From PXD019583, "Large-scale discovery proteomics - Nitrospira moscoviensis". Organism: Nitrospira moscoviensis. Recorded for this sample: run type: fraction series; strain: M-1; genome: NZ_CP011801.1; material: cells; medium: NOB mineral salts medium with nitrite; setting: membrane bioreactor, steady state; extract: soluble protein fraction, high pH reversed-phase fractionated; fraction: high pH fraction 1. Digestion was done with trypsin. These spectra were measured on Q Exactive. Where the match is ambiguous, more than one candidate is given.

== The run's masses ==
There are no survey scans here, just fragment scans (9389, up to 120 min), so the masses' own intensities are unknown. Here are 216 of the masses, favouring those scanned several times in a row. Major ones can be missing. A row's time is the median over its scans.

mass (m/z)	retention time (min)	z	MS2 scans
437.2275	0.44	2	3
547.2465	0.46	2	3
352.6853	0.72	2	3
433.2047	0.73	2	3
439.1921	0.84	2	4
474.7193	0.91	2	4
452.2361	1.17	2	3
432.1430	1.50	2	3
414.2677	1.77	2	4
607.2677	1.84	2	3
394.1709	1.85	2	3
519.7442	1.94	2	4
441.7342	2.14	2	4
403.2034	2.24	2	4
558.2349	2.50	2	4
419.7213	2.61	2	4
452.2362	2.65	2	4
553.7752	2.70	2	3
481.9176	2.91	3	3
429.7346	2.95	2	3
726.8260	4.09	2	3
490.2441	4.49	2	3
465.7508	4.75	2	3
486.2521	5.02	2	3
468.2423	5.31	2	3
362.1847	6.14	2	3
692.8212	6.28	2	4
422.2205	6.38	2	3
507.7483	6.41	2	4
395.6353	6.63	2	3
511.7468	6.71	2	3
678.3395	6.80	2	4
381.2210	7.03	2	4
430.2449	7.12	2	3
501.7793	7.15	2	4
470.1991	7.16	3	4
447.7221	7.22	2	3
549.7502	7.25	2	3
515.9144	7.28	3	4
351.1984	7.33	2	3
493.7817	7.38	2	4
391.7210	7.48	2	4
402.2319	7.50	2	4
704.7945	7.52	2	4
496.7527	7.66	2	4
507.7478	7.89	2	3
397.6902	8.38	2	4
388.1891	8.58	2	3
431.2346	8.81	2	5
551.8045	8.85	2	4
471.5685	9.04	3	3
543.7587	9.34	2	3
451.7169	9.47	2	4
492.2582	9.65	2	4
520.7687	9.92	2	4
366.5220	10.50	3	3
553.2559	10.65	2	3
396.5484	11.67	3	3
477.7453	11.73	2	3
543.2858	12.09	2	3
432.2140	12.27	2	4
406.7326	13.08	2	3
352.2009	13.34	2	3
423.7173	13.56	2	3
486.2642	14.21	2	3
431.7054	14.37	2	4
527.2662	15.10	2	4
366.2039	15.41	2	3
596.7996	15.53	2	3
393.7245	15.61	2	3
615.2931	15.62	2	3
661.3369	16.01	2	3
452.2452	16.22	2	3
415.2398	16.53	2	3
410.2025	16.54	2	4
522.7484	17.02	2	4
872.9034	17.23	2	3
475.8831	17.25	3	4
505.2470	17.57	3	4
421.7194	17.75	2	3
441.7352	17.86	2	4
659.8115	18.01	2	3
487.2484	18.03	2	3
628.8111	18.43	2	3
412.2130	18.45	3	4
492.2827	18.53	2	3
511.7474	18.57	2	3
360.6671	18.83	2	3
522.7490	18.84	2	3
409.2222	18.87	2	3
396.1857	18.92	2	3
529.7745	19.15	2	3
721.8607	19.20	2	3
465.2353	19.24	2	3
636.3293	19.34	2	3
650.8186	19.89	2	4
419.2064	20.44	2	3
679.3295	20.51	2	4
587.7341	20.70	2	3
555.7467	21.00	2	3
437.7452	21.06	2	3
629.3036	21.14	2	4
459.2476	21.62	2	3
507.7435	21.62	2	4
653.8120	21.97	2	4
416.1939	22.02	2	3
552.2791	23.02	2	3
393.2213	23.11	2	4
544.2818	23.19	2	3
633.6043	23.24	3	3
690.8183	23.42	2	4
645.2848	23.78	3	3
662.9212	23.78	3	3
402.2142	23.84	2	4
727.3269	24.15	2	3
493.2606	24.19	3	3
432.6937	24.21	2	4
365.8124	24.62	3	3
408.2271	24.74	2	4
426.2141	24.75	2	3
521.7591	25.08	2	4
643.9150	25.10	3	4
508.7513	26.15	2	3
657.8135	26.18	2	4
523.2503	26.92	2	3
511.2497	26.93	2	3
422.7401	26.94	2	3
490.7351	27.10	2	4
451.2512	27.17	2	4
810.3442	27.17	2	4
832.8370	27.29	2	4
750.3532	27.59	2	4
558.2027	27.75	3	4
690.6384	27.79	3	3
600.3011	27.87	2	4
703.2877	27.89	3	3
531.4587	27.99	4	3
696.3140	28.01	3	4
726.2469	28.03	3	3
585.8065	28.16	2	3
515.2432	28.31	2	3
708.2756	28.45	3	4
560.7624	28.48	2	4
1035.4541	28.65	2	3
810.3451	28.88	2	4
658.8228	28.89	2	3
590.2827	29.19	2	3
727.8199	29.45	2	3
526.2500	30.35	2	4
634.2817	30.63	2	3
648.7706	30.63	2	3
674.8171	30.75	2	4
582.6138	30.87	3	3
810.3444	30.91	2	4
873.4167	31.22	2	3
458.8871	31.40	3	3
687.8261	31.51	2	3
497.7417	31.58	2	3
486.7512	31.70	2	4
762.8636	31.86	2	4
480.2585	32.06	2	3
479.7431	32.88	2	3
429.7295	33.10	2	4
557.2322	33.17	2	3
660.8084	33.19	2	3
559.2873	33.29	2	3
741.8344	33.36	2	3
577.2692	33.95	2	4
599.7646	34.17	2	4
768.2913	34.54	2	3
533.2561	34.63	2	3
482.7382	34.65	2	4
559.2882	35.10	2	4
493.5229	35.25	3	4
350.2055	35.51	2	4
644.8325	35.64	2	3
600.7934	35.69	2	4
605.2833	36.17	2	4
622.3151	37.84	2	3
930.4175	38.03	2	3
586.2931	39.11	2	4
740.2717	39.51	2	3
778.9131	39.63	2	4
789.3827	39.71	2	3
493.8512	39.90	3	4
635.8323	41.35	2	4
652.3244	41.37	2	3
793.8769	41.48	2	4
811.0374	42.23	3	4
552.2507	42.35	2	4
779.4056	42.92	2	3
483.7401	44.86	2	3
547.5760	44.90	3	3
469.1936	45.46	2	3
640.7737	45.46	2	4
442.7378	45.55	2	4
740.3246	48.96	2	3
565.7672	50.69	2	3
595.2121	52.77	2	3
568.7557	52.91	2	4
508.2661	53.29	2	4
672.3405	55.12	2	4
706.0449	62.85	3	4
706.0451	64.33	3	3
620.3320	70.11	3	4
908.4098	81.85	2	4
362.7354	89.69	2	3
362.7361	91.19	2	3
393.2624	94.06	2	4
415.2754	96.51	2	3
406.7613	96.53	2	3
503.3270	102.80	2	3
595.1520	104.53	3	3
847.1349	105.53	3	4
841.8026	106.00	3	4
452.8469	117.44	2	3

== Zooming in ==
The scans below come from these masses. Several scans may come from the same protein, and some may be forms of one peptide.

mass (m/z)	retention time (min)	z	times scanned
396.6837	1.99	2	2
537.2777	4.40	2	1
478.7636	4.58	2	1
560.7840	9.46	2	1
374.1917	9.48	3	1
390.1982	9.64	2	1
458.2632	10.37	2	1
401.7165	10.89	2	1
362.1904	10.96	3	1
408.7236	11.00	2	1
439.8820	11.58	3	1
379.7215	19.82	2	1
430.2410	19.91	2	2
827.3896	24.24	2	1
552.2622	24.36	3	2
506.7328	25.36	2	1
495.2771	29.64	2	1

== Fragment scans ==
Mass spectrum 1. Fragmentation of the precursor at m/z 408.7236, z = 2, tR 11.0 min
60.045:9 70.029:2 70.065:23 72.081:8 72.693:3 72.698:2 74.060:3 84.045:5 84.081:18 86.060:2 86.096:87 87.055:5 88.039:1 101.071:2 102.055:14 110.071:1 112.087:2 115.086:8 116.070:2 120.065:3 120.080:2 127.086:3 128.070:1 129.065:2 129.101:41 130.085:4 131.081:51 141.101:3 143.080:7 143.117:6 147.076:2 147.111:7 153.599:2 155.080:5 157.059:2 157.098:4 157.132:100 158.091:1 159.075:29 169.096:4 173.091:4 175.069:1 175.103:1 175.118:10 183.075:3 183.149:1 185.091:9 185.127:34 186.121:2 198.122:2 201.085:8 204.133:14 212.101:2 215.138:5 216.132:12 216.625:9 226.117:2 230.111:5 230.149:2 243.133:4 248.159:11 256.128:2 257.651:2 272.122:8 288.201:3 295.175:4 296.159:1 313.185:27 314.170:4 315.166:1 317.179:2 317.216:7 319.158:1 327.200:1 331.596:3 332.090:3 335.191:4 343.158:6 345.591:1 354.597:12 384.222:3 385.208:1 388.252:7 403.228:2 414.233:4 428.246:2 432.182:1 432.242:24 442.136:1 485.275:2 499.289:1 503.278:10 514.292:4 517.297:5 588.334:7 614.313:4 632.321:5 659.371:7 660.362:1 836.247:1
Peptide matches: {"ALEAPSKT": "very high, 99%"}
Ions assigned: a2 (157.132); imm(L/I) (86.096); b2 (185.127); internal PSK (313.185); y4 (432.242); imm(P) (70.065); imm(K-NH3) (84.081); y1-H2O (102.055); internal SK (216.132); y2 (248.159); y5 (503.278); y4++ (216.625); internal PS (185.091); imm(S) (60.045); internal EA (201.085); internal LE-CO (215.138); imm(E-H2O) (84.045); y6 (632.321); y3 (335.191); b3 (314.170); y6-H2O (614.313); internal PS-CO (157.098); y4-H2O (414.233); internal AP (169.096); internal LE (243.133); internal PSK-H2O (295.175); internal EA-CO (173.091); internal AP-CO (141.101); imm(T) (74.060); internal EA-H2O (183.075); y1 (120.065); internal APSK (384.222); internal SK-H2O (198.122); y3-H2O (317.179); y2-H2O (230.149); internal APS (256.128); b4 (385.208); b3-H2O (296.159)
Further peaks fit a co-eluting peptide: SAAAEALGK, 2+, precursor 409.22. Ions: y1 (147.111); b2 (159.075); y2 (204.133); b3 (230.111); y3 (317.216); y4 (388.252); y5 (517.297); y6 (588.334); y7 (659.371)

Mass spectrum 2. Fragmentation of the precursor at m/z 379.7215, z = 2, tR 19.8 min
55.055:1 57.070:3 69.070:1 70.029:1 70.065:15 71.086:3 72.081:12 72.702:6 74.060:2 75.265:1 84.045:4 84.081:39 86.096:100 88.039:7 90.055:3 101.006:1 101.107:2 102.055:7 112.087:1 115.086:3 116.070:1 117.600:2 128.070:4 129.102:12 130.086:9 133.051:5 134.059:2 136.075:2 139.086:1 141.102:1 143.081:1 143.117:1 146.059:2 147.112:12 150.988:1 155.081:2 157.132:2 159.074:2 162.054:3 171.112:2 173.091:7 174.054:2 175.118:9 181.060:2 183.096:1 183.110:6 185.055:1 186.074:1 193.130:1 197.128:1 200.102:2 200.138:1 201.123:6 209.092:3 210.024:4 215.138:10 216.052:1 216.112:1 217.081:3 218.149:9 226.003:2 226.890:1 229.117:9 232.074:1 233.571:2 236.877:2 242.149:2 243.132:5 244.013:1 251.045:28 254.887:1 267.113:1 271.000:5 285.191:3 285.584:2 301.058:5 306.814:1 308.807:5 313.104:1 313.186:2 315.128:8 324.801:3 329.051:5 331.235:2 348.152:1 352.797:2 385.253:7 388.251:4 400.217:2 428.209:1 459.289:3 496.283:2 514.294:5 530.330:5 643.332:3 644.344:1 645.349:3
Peptide matches: {"LDAAGIAK": "very high, 99%"}
Ions assigned: imm(L/I) (86.096); imm(K-NH3) (84.081); y1-H2O (129.102); y1 (147.112); y2 (218.149); b2 (229.117); y1-NH3 (130.086); internal DAAG (315.128); imm(D) (88.039); a2 (201.123); y6 (530.330); y4 (388.251); y7 (645.349); y5 (459.289); internal AAGI (313.186); internal AGI (242.149); internal AAG (200.102); a5 (400.217); y3 (331.235); imm(K) (101.107); y2-H2O (200.138); b5 (428.209)

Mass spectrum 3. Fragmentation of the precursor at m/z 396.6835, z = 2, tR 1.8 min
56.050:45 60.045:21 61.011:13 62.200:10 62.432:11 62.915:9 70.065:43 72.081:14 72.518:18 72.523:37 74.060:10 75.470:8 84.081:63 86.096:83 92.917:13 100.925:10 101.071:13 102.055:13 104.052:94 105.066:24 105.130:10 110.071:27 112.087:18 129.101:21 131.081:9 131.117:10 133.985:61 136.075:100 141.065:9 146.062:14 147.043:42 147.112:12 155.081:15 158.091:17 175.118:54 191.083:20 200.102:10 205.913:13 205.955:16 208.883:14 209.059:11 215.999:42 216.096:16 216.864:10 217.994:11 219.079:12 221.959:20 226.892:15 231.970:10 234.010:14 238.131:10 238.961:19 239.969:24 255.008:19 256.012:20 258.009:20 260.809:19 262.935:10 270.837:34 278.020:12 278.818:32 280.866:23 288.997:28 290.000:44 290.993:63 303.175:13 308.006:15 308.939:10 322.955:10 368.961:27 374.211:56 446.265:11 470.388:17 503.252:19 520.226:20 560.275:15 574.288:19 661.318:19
Peptide matches: {"MSAEAQR": "very high, 99%"}
Ions assigned: imm(M) (104.052); y3 (374.211); y1 (175.118); imm(S) (60.045); a2 (191.083); y6 (661.318); y5 (574.288); y4 (503.252); imm(R-NH3) (112.087); y1-NH3 (158.091); y2 (303.175); imm(Q) (101.071); imm(E) (102.055); b2 (219.079)

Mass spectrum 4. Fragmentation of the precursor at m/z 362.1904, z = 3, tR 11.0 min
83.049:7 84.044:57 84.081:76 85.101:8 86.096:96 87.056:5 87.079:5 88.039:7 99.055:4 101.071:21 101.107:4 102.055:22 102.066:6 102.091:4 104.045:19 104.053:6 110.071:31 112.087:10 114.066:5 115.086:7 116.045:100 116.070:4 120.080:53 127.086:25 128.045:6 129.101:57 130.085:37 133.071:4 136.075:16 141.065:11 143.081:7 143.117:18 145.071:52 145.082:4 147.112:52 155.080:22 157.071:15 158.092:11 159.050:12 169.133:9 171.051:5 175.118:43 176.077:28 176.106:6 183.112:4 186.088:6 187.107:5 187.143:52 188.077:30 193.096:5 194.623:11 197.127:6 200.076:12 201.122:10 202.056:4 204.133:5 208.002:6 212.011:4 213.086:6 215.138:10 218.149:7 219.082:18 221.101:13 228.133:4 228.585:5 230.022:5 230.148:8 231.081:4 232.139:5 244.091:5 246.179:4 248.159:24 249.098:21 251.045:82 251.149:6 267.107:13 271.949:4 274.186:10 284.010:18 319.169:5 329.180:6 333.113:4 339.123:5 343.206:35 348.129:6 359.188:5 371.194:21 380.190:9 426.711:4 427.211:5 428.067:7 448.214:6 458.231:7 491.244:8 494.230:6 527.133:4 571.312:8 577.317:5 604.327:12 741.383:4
Peptide matches: {"TLEHLNETK": "very high, 99%"}
Ions assigned: imm(L/I) (86.096); imm(K-NH3) (84.081); imm(E-H2O) (84.044); y1-H2O (129.101); y1 (147.112); a2 (187.143); y1-NH3 (130.085); imm(H) (110.071); y2 (248.159); imm(E) (102.055); y6++ (371.194); y5 (604.327); b2 (215.138); internal LEH (380.190); y4 (491.244); y2-H2O (230.148); internal EHLN (494.230); b2-H2O (197.127); imm(N) (87.056); y3-H2O (359.188); imm(K) (101.107); y6 (741.383); y2-NH3++ (116.070); y7-H2O++ (426.711)

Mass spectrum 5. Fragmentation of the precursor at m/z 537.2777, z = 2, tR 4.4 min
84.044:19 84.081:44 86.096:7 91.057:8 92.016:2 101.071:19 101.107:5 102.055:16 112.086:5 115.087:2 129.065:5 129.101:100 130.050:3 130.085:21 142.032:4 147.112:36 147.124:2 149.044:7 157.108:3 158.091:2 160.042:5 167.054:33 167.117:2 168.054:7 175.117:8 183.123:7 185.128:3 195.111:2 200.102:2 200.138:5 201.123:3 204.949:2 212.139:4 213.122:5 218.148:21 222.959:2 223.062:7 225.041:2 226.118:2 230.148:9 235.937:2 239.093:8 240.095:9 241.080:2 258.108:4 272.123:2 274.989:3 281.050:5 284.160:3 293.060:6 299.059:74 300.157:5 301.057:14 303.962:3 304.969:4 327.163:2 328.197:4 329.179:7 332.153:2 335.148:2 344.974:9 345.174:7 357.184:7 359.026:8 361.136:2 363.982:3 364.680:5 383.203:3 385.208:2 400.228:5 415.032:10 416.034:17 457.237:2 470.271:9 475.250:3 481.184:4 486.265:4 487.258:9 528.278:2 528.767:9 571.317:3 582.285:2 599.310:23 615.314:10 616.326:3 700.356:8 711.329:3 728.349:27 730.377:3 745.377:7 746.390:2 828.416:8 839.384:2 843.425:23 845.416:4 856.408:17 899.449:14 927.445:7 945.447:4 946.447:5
Peptide matches: {"RAELEEQAK": "very high, 99%"}
Ions assigned: y1-H2O (129.101); imm(K-NH3) (84.081); y1 (147.112); b6 (728.349); b5 (599.310); y1-NH3 (130.085); y2 (218.148); imm(Q) (101.071); imm(E-H2O) (84.044); b7 (856.408); imm(E) (102.055); y8-H2O (899.449); p-NH3++ (528.767); b4 (470.271); a6 (700.356); a7 (828.416); b8 (927.445); imm(L/I) (86.096); y3-NH3 (329.179); b3 (357.184); imm(R-NH3) (112.086); b6++ (364.680); imm(K) (101.107); y2-H2O (200.138); b5++ (300.157); y3-H2O (328.197); b6-NH3 (711.329); a5 (571.317); y2-NH3 (201.123); y4 (475.250); p-H2O++ (528.278); b7-NH3 (839.384); b5-NH3 (582.285); y4-H2O (457.237)

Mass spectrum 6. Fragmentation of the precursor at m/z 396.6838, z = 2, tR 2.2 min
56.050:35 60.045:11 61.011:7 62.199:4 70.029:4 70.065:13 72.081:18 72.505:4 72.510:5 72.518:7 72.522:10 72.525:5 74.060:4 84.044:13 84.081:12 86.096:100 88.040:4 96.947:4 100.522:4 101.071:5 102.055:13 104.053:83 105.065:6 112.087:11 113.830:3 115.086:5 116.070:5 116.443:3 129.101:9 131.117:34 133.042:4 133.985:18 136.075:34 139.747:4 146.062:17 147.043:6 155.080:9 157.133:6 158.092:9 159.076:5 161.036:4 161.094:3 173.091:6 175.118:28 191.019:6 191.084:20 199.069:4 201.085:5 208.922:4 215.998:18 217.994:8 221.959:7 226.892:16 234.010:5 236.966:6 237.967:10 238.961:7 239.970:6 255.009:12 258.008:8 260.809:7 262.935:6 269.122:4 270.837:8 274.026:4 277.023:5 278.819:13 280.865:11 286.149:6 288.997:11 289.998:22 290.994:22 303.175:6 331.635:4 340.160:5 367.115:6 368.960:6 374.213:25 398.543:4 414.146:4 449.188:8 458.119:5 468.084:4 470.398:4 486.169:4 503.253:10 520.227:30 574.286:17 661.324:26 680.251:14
The same precursor as scan 3 and at about the same time. Recurring here: that scan's y1, y2, y3, y4, y5 and y6.
Peptide matches: {"MSAEAQR": "very high, 99%"}
Ions assigned: imm(M) (104.053); y1 (175.118); y6 (661.324); y3 (374.213); a2 (191.084); y5 (574.286); imm(E) (102.055); imm(E-H2O) (84.044); imm(R-NH3) (112.087); imm(S) (60.045); y4 (503.253); y1-NH3 (158.092); y2-NH3 (286.149); y2 (303.175); imm(Q) (101.071)

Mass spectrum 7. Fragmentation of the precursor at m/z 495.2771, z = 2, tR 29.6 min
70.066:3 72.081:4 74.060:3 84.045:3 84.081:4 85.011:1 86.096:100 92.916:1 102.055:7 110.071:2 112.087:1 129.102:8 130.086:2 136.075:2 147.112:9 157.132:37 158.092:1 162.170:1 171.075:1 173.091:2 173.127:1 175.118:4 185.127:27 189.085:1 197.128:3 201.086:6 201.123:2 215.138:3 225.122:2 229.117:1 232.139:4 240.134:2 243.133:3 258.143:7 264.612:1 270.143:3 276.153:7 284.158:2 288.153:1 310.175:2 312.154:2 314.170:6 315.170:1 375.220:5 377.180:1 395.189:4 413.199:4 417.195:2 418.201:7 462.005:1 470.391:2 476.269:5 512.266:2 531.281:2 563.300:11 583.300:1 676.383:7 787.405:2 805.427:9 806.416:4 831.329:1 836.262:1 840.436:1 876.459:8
Peptide matches: {"LAELSTVEK": "very high, 99%"}
Ions assigned: imm(L/I) (86.096); a2 (157.132); b2 (185.127); y5 (563.300); y7 (805.427); y1 (147.112); y8 (876.459); y1-H2O (129.102); y2 (276.153); y6 (676.383); imm(E) (102.055); y2-H2O (258.143); internal AE (201.086); b3 (314.170); y4 (476.269); y3 (375.220); imm(K-NH3) (84.081); imm(V) (72.081); internal EL (243.133); imm(T) (74.060); internal STV-H2O (270.143); internal EL-CO (215.138); imm(E-H2O) (84.045); internal EL-H2O (225.122); internal LS (201.123); internal AE-CO (173.091); y1-NH3 (130.086); internal STVE (417.195); internal STV (288.153); internal ST (189.085); internal VE (229.117); internal LS-CO (173.127); internal ST-H2O (171.075)

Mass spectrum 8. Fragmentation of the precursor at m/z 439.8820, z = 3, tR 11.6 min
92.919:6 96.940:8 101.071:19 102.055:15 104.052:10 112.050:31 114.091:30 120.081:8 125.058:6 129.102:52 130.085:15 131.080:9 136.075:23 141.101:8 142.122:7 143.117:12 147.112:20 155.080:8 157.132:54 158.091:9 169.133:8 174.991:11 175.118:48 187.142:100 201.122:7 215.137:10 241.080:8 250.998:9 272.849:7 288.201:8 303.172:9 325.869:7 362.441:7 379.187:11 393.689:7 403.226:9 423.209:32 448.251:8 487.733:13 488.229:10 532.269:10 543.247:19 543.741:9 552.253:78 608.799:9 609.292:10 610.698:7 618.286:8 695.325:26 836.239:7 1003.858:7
Peptide matches: {"TIEEARENAER": "very high, 99%"}
Ions assigned: a2 (187.142); y9++ (552.253); y1 (175.118); y7++ (423.209); y9-H2O++ (543.247); imm(E) (102.055); y8++ (487.733); y6-NH3++ (379.187); b2 (215.137); y1-NH3 (158.091); y10++ (608.799); y9-NH3++ (543.741); y5 (618.286)

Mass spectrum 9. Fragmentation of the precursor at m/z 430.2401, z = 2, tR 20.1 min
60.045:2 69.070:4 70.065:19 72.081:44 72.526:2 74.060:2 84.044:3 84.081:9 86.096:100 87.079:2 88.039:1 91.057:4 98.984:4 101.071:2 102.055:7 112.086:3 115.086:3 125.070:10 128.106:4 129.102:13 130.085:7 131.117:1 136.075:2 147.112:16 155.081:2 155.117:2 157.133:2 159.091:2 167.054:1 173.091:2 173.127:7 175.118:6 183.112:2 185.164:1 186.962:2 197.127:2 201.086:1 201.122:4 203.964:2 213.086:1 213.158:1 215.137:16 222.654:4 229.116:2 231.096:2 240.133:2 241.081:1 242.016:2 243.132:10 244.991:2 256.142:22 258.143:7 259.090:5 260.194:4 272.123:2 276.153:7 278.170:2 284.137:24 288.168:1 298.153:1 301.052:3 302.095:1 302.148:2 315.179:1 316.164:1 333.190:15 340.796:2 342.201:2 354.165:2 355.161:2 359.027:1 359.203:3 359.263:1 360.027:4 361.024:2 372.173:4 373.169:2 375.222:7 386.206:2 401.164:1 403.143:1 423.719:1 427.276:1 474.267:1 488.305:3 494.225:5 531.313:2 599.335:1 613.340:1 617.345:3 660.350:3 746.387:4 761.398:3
Peptide matches: {"IEEIVEK": "very high, 99%"}
Ions assigned: imm(L/I) (86.096); imm(V) (72.081); a2 (215.137); y1 (147.112); y1-H2O (129.102); b2 (243.132); imm(K-NH3) (84.081); y2 (276.153); y2-H2O (258.143); imm(E) (102.055); y3 (375.222); y1-NH3 (130.085); internal EE (259.090); b3 (372.173); internal VE-CO (201.122); y6 (746.387); y5 (617.345); imm(E-H2O) (84.044); y4 (488.305); internal VE (229.116); b3-H2O (354.165); internal EIV (342.201); internal EE-CO (231.096); internal EE-H2O (241.081); y5-H2O (599.335); internal IV (213.158); internal IV-CO (185.164)

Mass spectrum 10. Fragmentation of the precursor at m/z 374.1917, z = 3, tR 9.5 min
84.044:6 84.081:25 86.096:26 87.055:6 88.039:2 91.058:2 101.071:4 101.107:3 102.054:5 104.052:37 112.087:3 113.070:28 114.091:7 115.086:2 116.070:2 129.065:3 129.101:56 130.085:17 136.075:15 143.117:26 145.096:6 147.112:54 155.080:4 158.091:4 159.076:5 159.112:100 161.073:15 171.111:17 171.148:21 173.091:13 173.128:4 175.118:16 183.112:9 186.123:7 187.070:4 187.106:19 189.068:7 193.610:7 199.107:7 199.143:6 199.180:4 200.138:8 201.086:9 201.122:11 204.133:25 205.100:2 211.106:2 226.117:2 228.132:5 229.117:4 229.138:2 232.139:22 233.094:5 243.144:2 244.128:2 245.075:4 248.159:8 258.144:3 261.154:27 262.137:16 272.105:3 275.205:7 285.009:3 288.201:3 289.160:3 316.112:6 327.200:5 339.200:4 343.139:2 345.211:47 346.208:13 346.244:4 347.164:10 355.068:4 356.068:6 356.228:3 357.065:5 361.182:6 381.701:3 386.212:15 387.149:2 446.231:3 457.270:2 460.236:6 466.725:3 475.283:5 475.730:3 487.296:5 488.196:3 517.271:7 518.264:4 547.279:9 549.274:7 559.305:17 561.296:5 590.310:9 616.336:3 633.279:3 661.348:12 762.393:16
Peptide matches: {"VAGMTADEAKK": "very high, 99%"}
Ions assigned: y1-H2O (129.101); y1 (147.112); imm(M) (104.052); a2 (143.117); imm(K-NH3) (84.081); b2 (171.111); y1-NH3 (130.085); y7 (762.393); y6 (661.348); y5 (590.310); a3 (200.138); y2 (275.205); imm(E-H2O) (84.044); internal ADE (316.112); imm(E) (102.054); y4 (475.283); b3 (228.132); y3 (346.244); imm(K) (101.107); y7++ (381.701); y9++ (475.730); y9-H2O++ (466.725); internal ADEA (387.149); imm(D) (88.039); y4-H2O (457.270); y4-H2O++ (229.138)

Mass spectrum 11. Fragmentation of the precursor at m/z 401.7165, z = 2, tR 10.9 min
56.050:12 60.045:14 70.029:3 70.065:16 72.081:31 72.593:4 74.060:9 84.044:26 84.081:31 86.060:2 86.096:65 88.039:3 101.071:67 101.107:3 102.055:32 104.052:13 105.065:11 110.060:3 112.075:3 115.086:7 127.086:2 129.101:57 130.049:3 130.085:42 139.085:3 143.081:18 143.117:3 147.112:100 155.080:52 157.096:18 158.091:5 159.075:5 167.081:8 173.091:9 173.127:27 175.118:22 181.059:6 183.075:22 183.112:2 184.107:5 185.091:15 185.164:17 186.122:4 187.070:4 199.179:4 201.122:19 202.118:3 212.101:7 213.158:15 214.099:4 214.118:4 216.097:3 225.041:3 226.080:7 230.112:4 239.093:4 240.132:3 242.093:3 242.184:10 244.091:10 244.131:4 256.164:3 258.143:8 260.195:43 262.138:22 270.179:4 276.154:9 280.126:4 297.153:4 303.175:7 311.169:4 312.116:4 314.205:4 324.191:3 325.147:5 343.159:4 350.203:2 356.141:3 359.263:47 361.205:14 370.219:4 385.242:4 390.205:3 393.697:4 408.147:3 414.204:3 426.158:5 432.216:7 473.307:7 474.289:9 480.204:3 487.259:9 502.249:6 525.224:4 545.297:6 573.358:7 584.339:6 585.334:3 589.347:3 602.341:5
Peptide matches: {"EAENVLK": "high, 90%"}
Ions assigned: y1 (147.112); imm(L/I) (86.096); y1-H2O (129.101); y3 (359.263); y2 (260.195); y1-NH3 (130.085); a1 (102.055); imm(K-NH3) (84.081); imm(V) (72.081); imm(E-H2O) (84.044); b2-H2O (183.075); y2-H2O (242.184); a2 (173.091); y4 (473.307); y5-H2O (584.339); internal ENV-H2O (325.147); b4-H2O (426.158); y5 (602.341); internal ENV (343.159); b3-H2O (312.116); b5-H2O (525.224); imm(K) (101.107)

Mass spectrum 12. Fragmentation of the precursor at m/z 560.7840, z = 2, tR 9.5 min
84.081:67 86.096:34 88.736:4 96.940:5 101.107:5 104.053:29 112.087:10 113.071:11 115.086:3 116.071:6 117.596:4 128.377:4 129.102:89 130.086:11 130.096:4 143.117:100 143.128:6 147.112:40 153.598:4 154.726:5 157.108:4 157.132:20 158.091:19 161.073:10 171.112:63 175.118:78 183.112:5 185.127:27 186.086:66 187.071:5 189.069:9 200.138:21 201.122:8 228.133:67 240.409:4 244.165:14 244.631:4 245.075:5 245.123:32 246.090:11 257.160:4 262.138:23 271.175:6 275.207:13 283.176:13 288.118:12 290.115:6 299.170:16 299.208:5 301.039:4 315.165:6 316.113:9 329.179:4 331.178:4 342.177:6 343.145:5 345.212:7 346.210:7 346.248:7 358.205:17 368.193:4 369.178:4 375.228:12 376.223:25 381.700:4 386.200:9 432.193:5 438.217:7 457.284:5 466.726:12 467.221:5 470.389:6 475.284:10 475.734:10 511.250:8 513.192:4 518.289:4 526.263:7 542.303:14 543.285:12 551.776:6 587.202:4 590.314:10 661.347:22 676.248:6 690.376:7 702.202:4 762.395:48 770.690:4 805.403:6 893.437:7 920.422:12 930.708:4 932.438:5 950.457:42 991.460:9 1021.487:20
Same neutral mass as scan 10, in a different charge state and at about the same time. The peaks in common include scan 10's y2, y3, y4, y5, y6, y7, y7++ and y9++.
Peptide matches: {"VAGMTADEAKK": "very high, 99%"}
Ions assigned: a2 (143.117); y1-H2O (129.102); imm(K-NH3) (84.081); b3 (228.133); b2 (171.112); y7 (762.395); y9 (950.457); y1 (147.112); imm(M) (104.053); y6 (661.347); a3 (200.138); y10 (1021.487); y2 (275.207); internal TAD (288.118); y9-H2O++ (466.726); y1-NH3 (130.086); y4 (475.284); y5 (590.314); y9++ (475.734); internal ADE (316.113); y10++ (511.250); y8-H2O++ (438.217); y3 (346.248); y8 (893.437); p-H2O++ (551.776); internal GMT (290.115); imm(K) (101.107); y9-NH3++ (467.221); y9-H2O (932.438); y7++ (381.700); internal EAK (329.179); y6++ (331.178)

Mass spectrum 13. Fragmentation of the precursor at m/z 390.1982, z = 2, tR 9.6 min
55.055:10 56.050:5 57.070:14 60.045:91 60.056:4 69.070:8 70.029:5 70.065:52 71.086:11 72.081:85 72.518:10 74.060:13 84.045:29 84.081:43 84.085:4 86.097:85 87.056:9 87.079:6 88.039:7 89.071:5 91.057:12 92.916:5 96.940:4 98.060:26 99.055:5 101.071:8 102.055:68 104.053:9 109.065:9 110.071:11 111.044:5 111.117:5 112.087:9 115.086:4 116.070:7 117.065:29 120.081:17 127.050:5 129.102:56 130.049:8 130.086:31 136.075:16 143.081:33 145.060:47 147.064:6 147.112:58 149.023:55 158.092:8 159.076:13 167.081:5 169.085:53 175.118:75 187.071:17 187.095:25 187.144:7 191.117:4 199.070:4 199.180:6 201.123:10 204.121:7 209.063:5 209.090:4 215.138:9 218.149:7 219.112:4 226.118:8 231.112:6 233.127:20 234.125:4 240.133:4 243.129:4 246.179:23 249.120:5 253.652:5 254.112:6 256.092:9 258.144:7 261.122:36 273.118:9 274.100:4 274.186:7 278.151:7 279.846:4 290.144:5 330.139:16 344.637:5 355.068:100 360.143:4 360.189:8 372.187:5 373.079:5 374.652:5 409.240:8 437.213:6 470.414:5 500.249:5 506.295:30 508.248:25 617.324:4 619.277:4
Peptide matches: {"SGEPYVK": "high, 95%"}
Ions assigned: a1 (60.045); imm(V) (72.081); imm(E) (102.055); y1 (147.112); y1-H2O (129.102); imm(P) (70.065); b2 (145.060); imm(K-NH3) (84.081); y1-NH3 (130.086); y4 (506.295); imm(E-H2O) (84.045); a2 (117.065); y2 (246.179); imm(Y) (136.075); b3-H2O (256.092); y3 (409.240); internal PYV (360.189); y4++ (253.652); b2-H2O (127.050); y5-H2O (617.324); b3 (274.100)

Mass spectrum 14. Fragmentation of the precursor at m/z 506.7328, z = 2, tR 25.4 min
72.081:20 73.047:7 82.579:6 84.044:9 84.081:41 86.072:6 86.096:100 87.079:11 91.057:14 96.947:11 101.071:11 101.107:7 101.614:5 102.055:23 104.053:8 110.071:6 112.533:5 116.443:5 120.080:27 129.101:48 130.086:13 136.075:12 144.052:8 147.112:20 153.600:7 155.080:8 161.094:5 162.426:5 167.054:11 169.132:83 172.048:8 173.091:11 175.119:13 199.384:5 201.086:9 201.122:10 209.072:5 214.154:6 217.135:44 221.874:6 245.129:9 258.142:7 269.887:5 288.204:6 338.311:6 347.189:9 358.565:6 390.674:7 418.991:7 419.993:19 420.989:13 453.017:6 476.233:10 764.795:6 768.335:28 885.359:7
Peptide matches: {"LMYEEAEK": "high, 95%"}
Ions assigned: imm(L/I) (86.096); y1-H2O (129.101); a2 (217.135); imm(K-NH3) (84.081); y6 (768.335); imm(E) (102.055); y1 (147.112); y1-NH3 (130.086); imm(Y) (136.075); y4 (476.233); imm(E-H2O) (84.044); b2 (245.129); y3 (347.189); imm(M) (104.053); imm(K) (101.107); y2-H2O (258.142)

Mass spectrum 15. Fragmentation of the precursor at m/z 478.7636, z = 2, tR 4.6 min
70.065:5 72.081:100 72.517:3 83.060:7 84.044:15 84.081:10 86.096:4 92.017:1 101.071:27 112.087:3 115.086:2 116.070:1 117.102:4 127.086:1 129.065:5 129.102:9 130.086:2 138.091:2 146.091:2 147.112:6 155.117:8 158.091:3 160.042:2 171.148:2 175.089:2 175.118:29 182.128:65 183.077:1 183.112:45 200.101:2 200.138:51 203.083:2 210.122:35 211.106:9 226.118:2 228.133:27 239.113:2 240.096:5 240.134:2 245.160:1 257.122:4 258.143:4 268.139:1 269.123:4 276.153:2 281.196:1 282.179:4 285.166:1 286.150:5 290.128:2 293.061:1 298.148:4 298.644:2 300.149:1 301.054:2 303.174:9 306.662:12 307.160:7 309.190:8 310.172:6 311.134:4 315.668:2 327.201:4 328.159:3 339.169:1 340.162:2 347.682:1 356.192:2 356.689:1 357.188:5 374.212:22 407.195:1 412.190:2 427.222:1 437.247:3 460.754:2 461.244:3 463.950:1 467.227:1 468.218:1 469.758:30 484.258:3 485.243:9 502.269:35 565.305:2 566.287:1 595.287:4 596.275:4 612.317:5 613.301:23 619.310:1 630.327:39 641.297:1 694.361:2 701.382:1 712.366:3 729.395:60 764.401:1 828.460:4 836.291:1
Peptide matches: {"QVVQQAQR": "very high, 99%"}
Ions assigned: imm(V) (72.081); y6 (729.395); a2 (200.138); y5 (630.327); b2-H2O (210.122); y4 (502.269); p-H2O++ (469.758); y1 (175.118); b2 (228.133); a1 (101.071); y5-NH3 (613.301); y3 (374.212); imm(Q-NH3) (84.044); y2 (303.174); y4-NH3 (485.243); b2-NH3 (211.106); b3-H2O (309.190); b3-NH3 (310.172); y2-NH3 (286.150); y3-NH3 (357.188); internal QQ (257.122); y7 (828.460); b3 (327.201); b4-H2O (437.247); y4-H2O (484.258); y1-NH3 (158.091); y6-NH3 (712.366); imm(R-NH3) (112.087); internal QQA (328.159); internal QA (200.101); internal VQQ (356.192); y5++ (315.668); b5-H2O (565.305); y6-NH3++ (356.689); b5-NH3 (566.287); b7-H2O (764.401); y2-H2O (285.166)

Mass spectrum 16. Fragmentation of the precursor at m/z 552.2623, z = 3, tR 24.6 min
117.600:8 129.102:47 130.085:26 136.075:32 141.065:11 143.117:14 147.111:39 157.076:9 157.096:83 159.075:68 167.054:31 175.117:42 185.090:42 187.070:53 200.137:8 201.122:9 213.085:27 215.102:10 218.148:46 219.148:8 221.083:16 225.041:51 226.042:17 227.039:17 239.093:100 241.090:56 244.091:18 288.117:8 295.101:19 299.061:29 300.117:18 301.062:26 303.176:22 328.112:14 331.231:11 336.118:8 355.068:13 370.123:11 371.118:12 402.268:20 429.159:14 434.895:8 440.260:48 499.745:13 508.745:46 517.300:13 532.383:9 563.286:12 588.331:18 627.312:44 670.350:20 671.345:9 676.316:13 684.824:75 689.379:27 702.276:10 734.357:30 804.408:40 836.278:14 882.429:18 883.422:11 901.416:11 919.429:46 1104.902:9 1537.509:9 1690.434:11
Peptide matches: {"DAVDQSRPDTEPPAR as its M+1 isotope": "very high, 99%"}
Ions assigned: y12++ (684.824); a2 (159.075); b2 (187.070); y4 (440.260); y11++ (627.312); y1 (175.117); y13++ (734.357); y6 (670.350); y8 (882.429); y12-NH3++ (676.316); y10++ (563.286)

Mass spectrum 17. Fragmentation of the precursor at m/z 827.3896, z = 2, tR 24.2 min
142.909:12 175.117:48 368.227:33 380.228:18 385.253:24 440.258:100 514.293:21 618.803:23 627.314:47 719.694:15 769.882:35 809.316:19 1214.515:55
Peptide matches: {"DAVDQSRPDTEPPAR": "high, 90%"}
Ions assigned: y4 (440.258); b11 (1214.515); y1 (175.117); y11++ (627.314); y14++ (769.882); y11-NH3++ (618.803)

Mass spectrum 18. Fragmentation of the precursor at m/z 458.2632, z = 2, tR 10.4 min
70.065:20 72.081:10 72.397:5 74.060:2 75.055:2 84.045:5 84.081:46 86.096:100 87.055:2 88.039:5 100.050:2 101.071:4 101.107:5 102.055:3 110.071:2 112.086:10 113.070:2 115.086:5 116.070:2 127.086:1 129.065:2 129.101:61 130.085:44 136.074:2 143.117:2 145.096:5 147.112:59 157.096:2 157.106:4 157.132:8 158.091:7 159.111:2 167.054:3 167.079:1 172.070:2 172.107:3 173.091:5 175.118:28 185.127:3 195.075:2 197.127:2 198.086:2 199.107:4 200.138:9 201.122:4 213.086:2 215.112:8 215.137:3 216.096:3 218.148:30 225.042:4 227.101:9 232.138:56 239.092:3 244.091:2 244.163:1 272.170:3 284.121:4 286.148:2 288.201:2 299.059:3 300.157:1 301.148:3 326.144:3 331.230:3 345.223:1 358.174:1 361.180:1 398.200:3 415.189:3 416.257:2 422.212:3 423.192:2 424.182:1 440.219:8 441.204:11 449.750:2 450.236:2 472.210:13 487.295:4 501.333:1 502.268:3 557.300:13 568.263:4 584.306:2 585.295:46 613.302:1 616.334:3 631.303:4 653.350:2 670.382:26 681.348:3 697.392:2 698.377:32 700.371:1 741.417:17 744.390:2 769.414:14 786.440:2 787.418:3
Peptide matches: {"REEGLLAK": "very high, 99%"}
Ions assigned: imm(L/I) (86.096); y1-H2O (129.101); y1 (147.112); imm(K-NH3) (84.081); b5 (585.295); y1-NH3 (130.085); b6 (698.377); y2 (218.148); a6 (670.382); a7 (741.417); b7 (769.414); a5 (557.300); b4 (472.210); imm(R-NH3) (112.086); y2-H2O (200.138); internal LA-CO (157.132); imm(K) (101.107); imm(E-H2O) (84.045); y2-NH3 (201.122); b5-NH3 (568.263); imm(E) (102.055); b3 (415.189); b6-NH3 (681.348); y3 (331.230); internal LA (185.127); b2 (286.148); p-NH3++ (449.750); y5 (501.333)
Further peaks fit a co-eluting peptide: NGQEAALGR, 2+, precursor 458.23. Ions: b2 (172.070); y1 (175.118); y2 (232.138); y3 (345.223); y4 (416.257); y5 (487.295); y6 (616.334); y7 (744.390)

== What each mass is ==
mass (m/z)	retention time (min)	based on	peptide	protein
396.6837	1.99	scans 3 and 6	MSAEAQR	Lipoprotein (A0A0K2GGL1)
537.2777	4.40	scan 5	RAELEEQAK	rny
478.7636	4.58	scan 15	QVVQQAQR	rny
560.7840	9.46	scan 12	VAGMTADEAKK	rny
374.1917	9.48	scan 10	VAGMTADEAKK	rny
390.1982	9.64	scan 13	SGEPYVK	relA
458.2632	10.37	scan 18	REEGLLAK	rny
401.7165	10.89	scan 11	EAENVLK	rny
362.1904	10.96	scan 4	TLEHLNETK	relA
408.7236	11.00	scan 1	ALEAPSKT	Lipoprotein (A0A0K2GGL1)
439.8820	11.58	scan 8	TIEEARENAER	rny
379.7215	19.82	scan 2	LDAAGIAK	rny
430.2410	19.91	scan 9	IEEIVEK	rny
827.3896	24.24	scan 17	DAVDQSRPDTEPPAR	mazG
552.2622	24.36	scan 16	DAVDQSRPDTEPPAR as its M+1 isotope	mazG
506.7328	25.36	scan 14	LMYEEAEK	rny
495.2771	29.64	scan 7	LAELSTVEK	rny

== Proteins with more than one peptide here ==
- Scans 1, 3 and 6: 2 peptides of Lipoprotein (NITMOv2_3711, A0A0K2GGL1). These scans cover residues 111-117 and 245-252 of its 252 residues.
- Scans 2, 5, 7, 8, 9, 10, 11, 12, 14, 15 and 18: 10 peptides of Ribonuclease Y (rny, A0A0K2GHX4). These scans cover residues 46-69, 94-102, 135-142, 160-170, 182-189, 191-201, 297-303 and 311-318 of its 533 residues.
- Scans 4 and 13: 2 peptides of GTP pyrophosphokinase (relA, A0A0K2GGB9). These scans cover residues 46-52 and 151-159 of its 726 residues.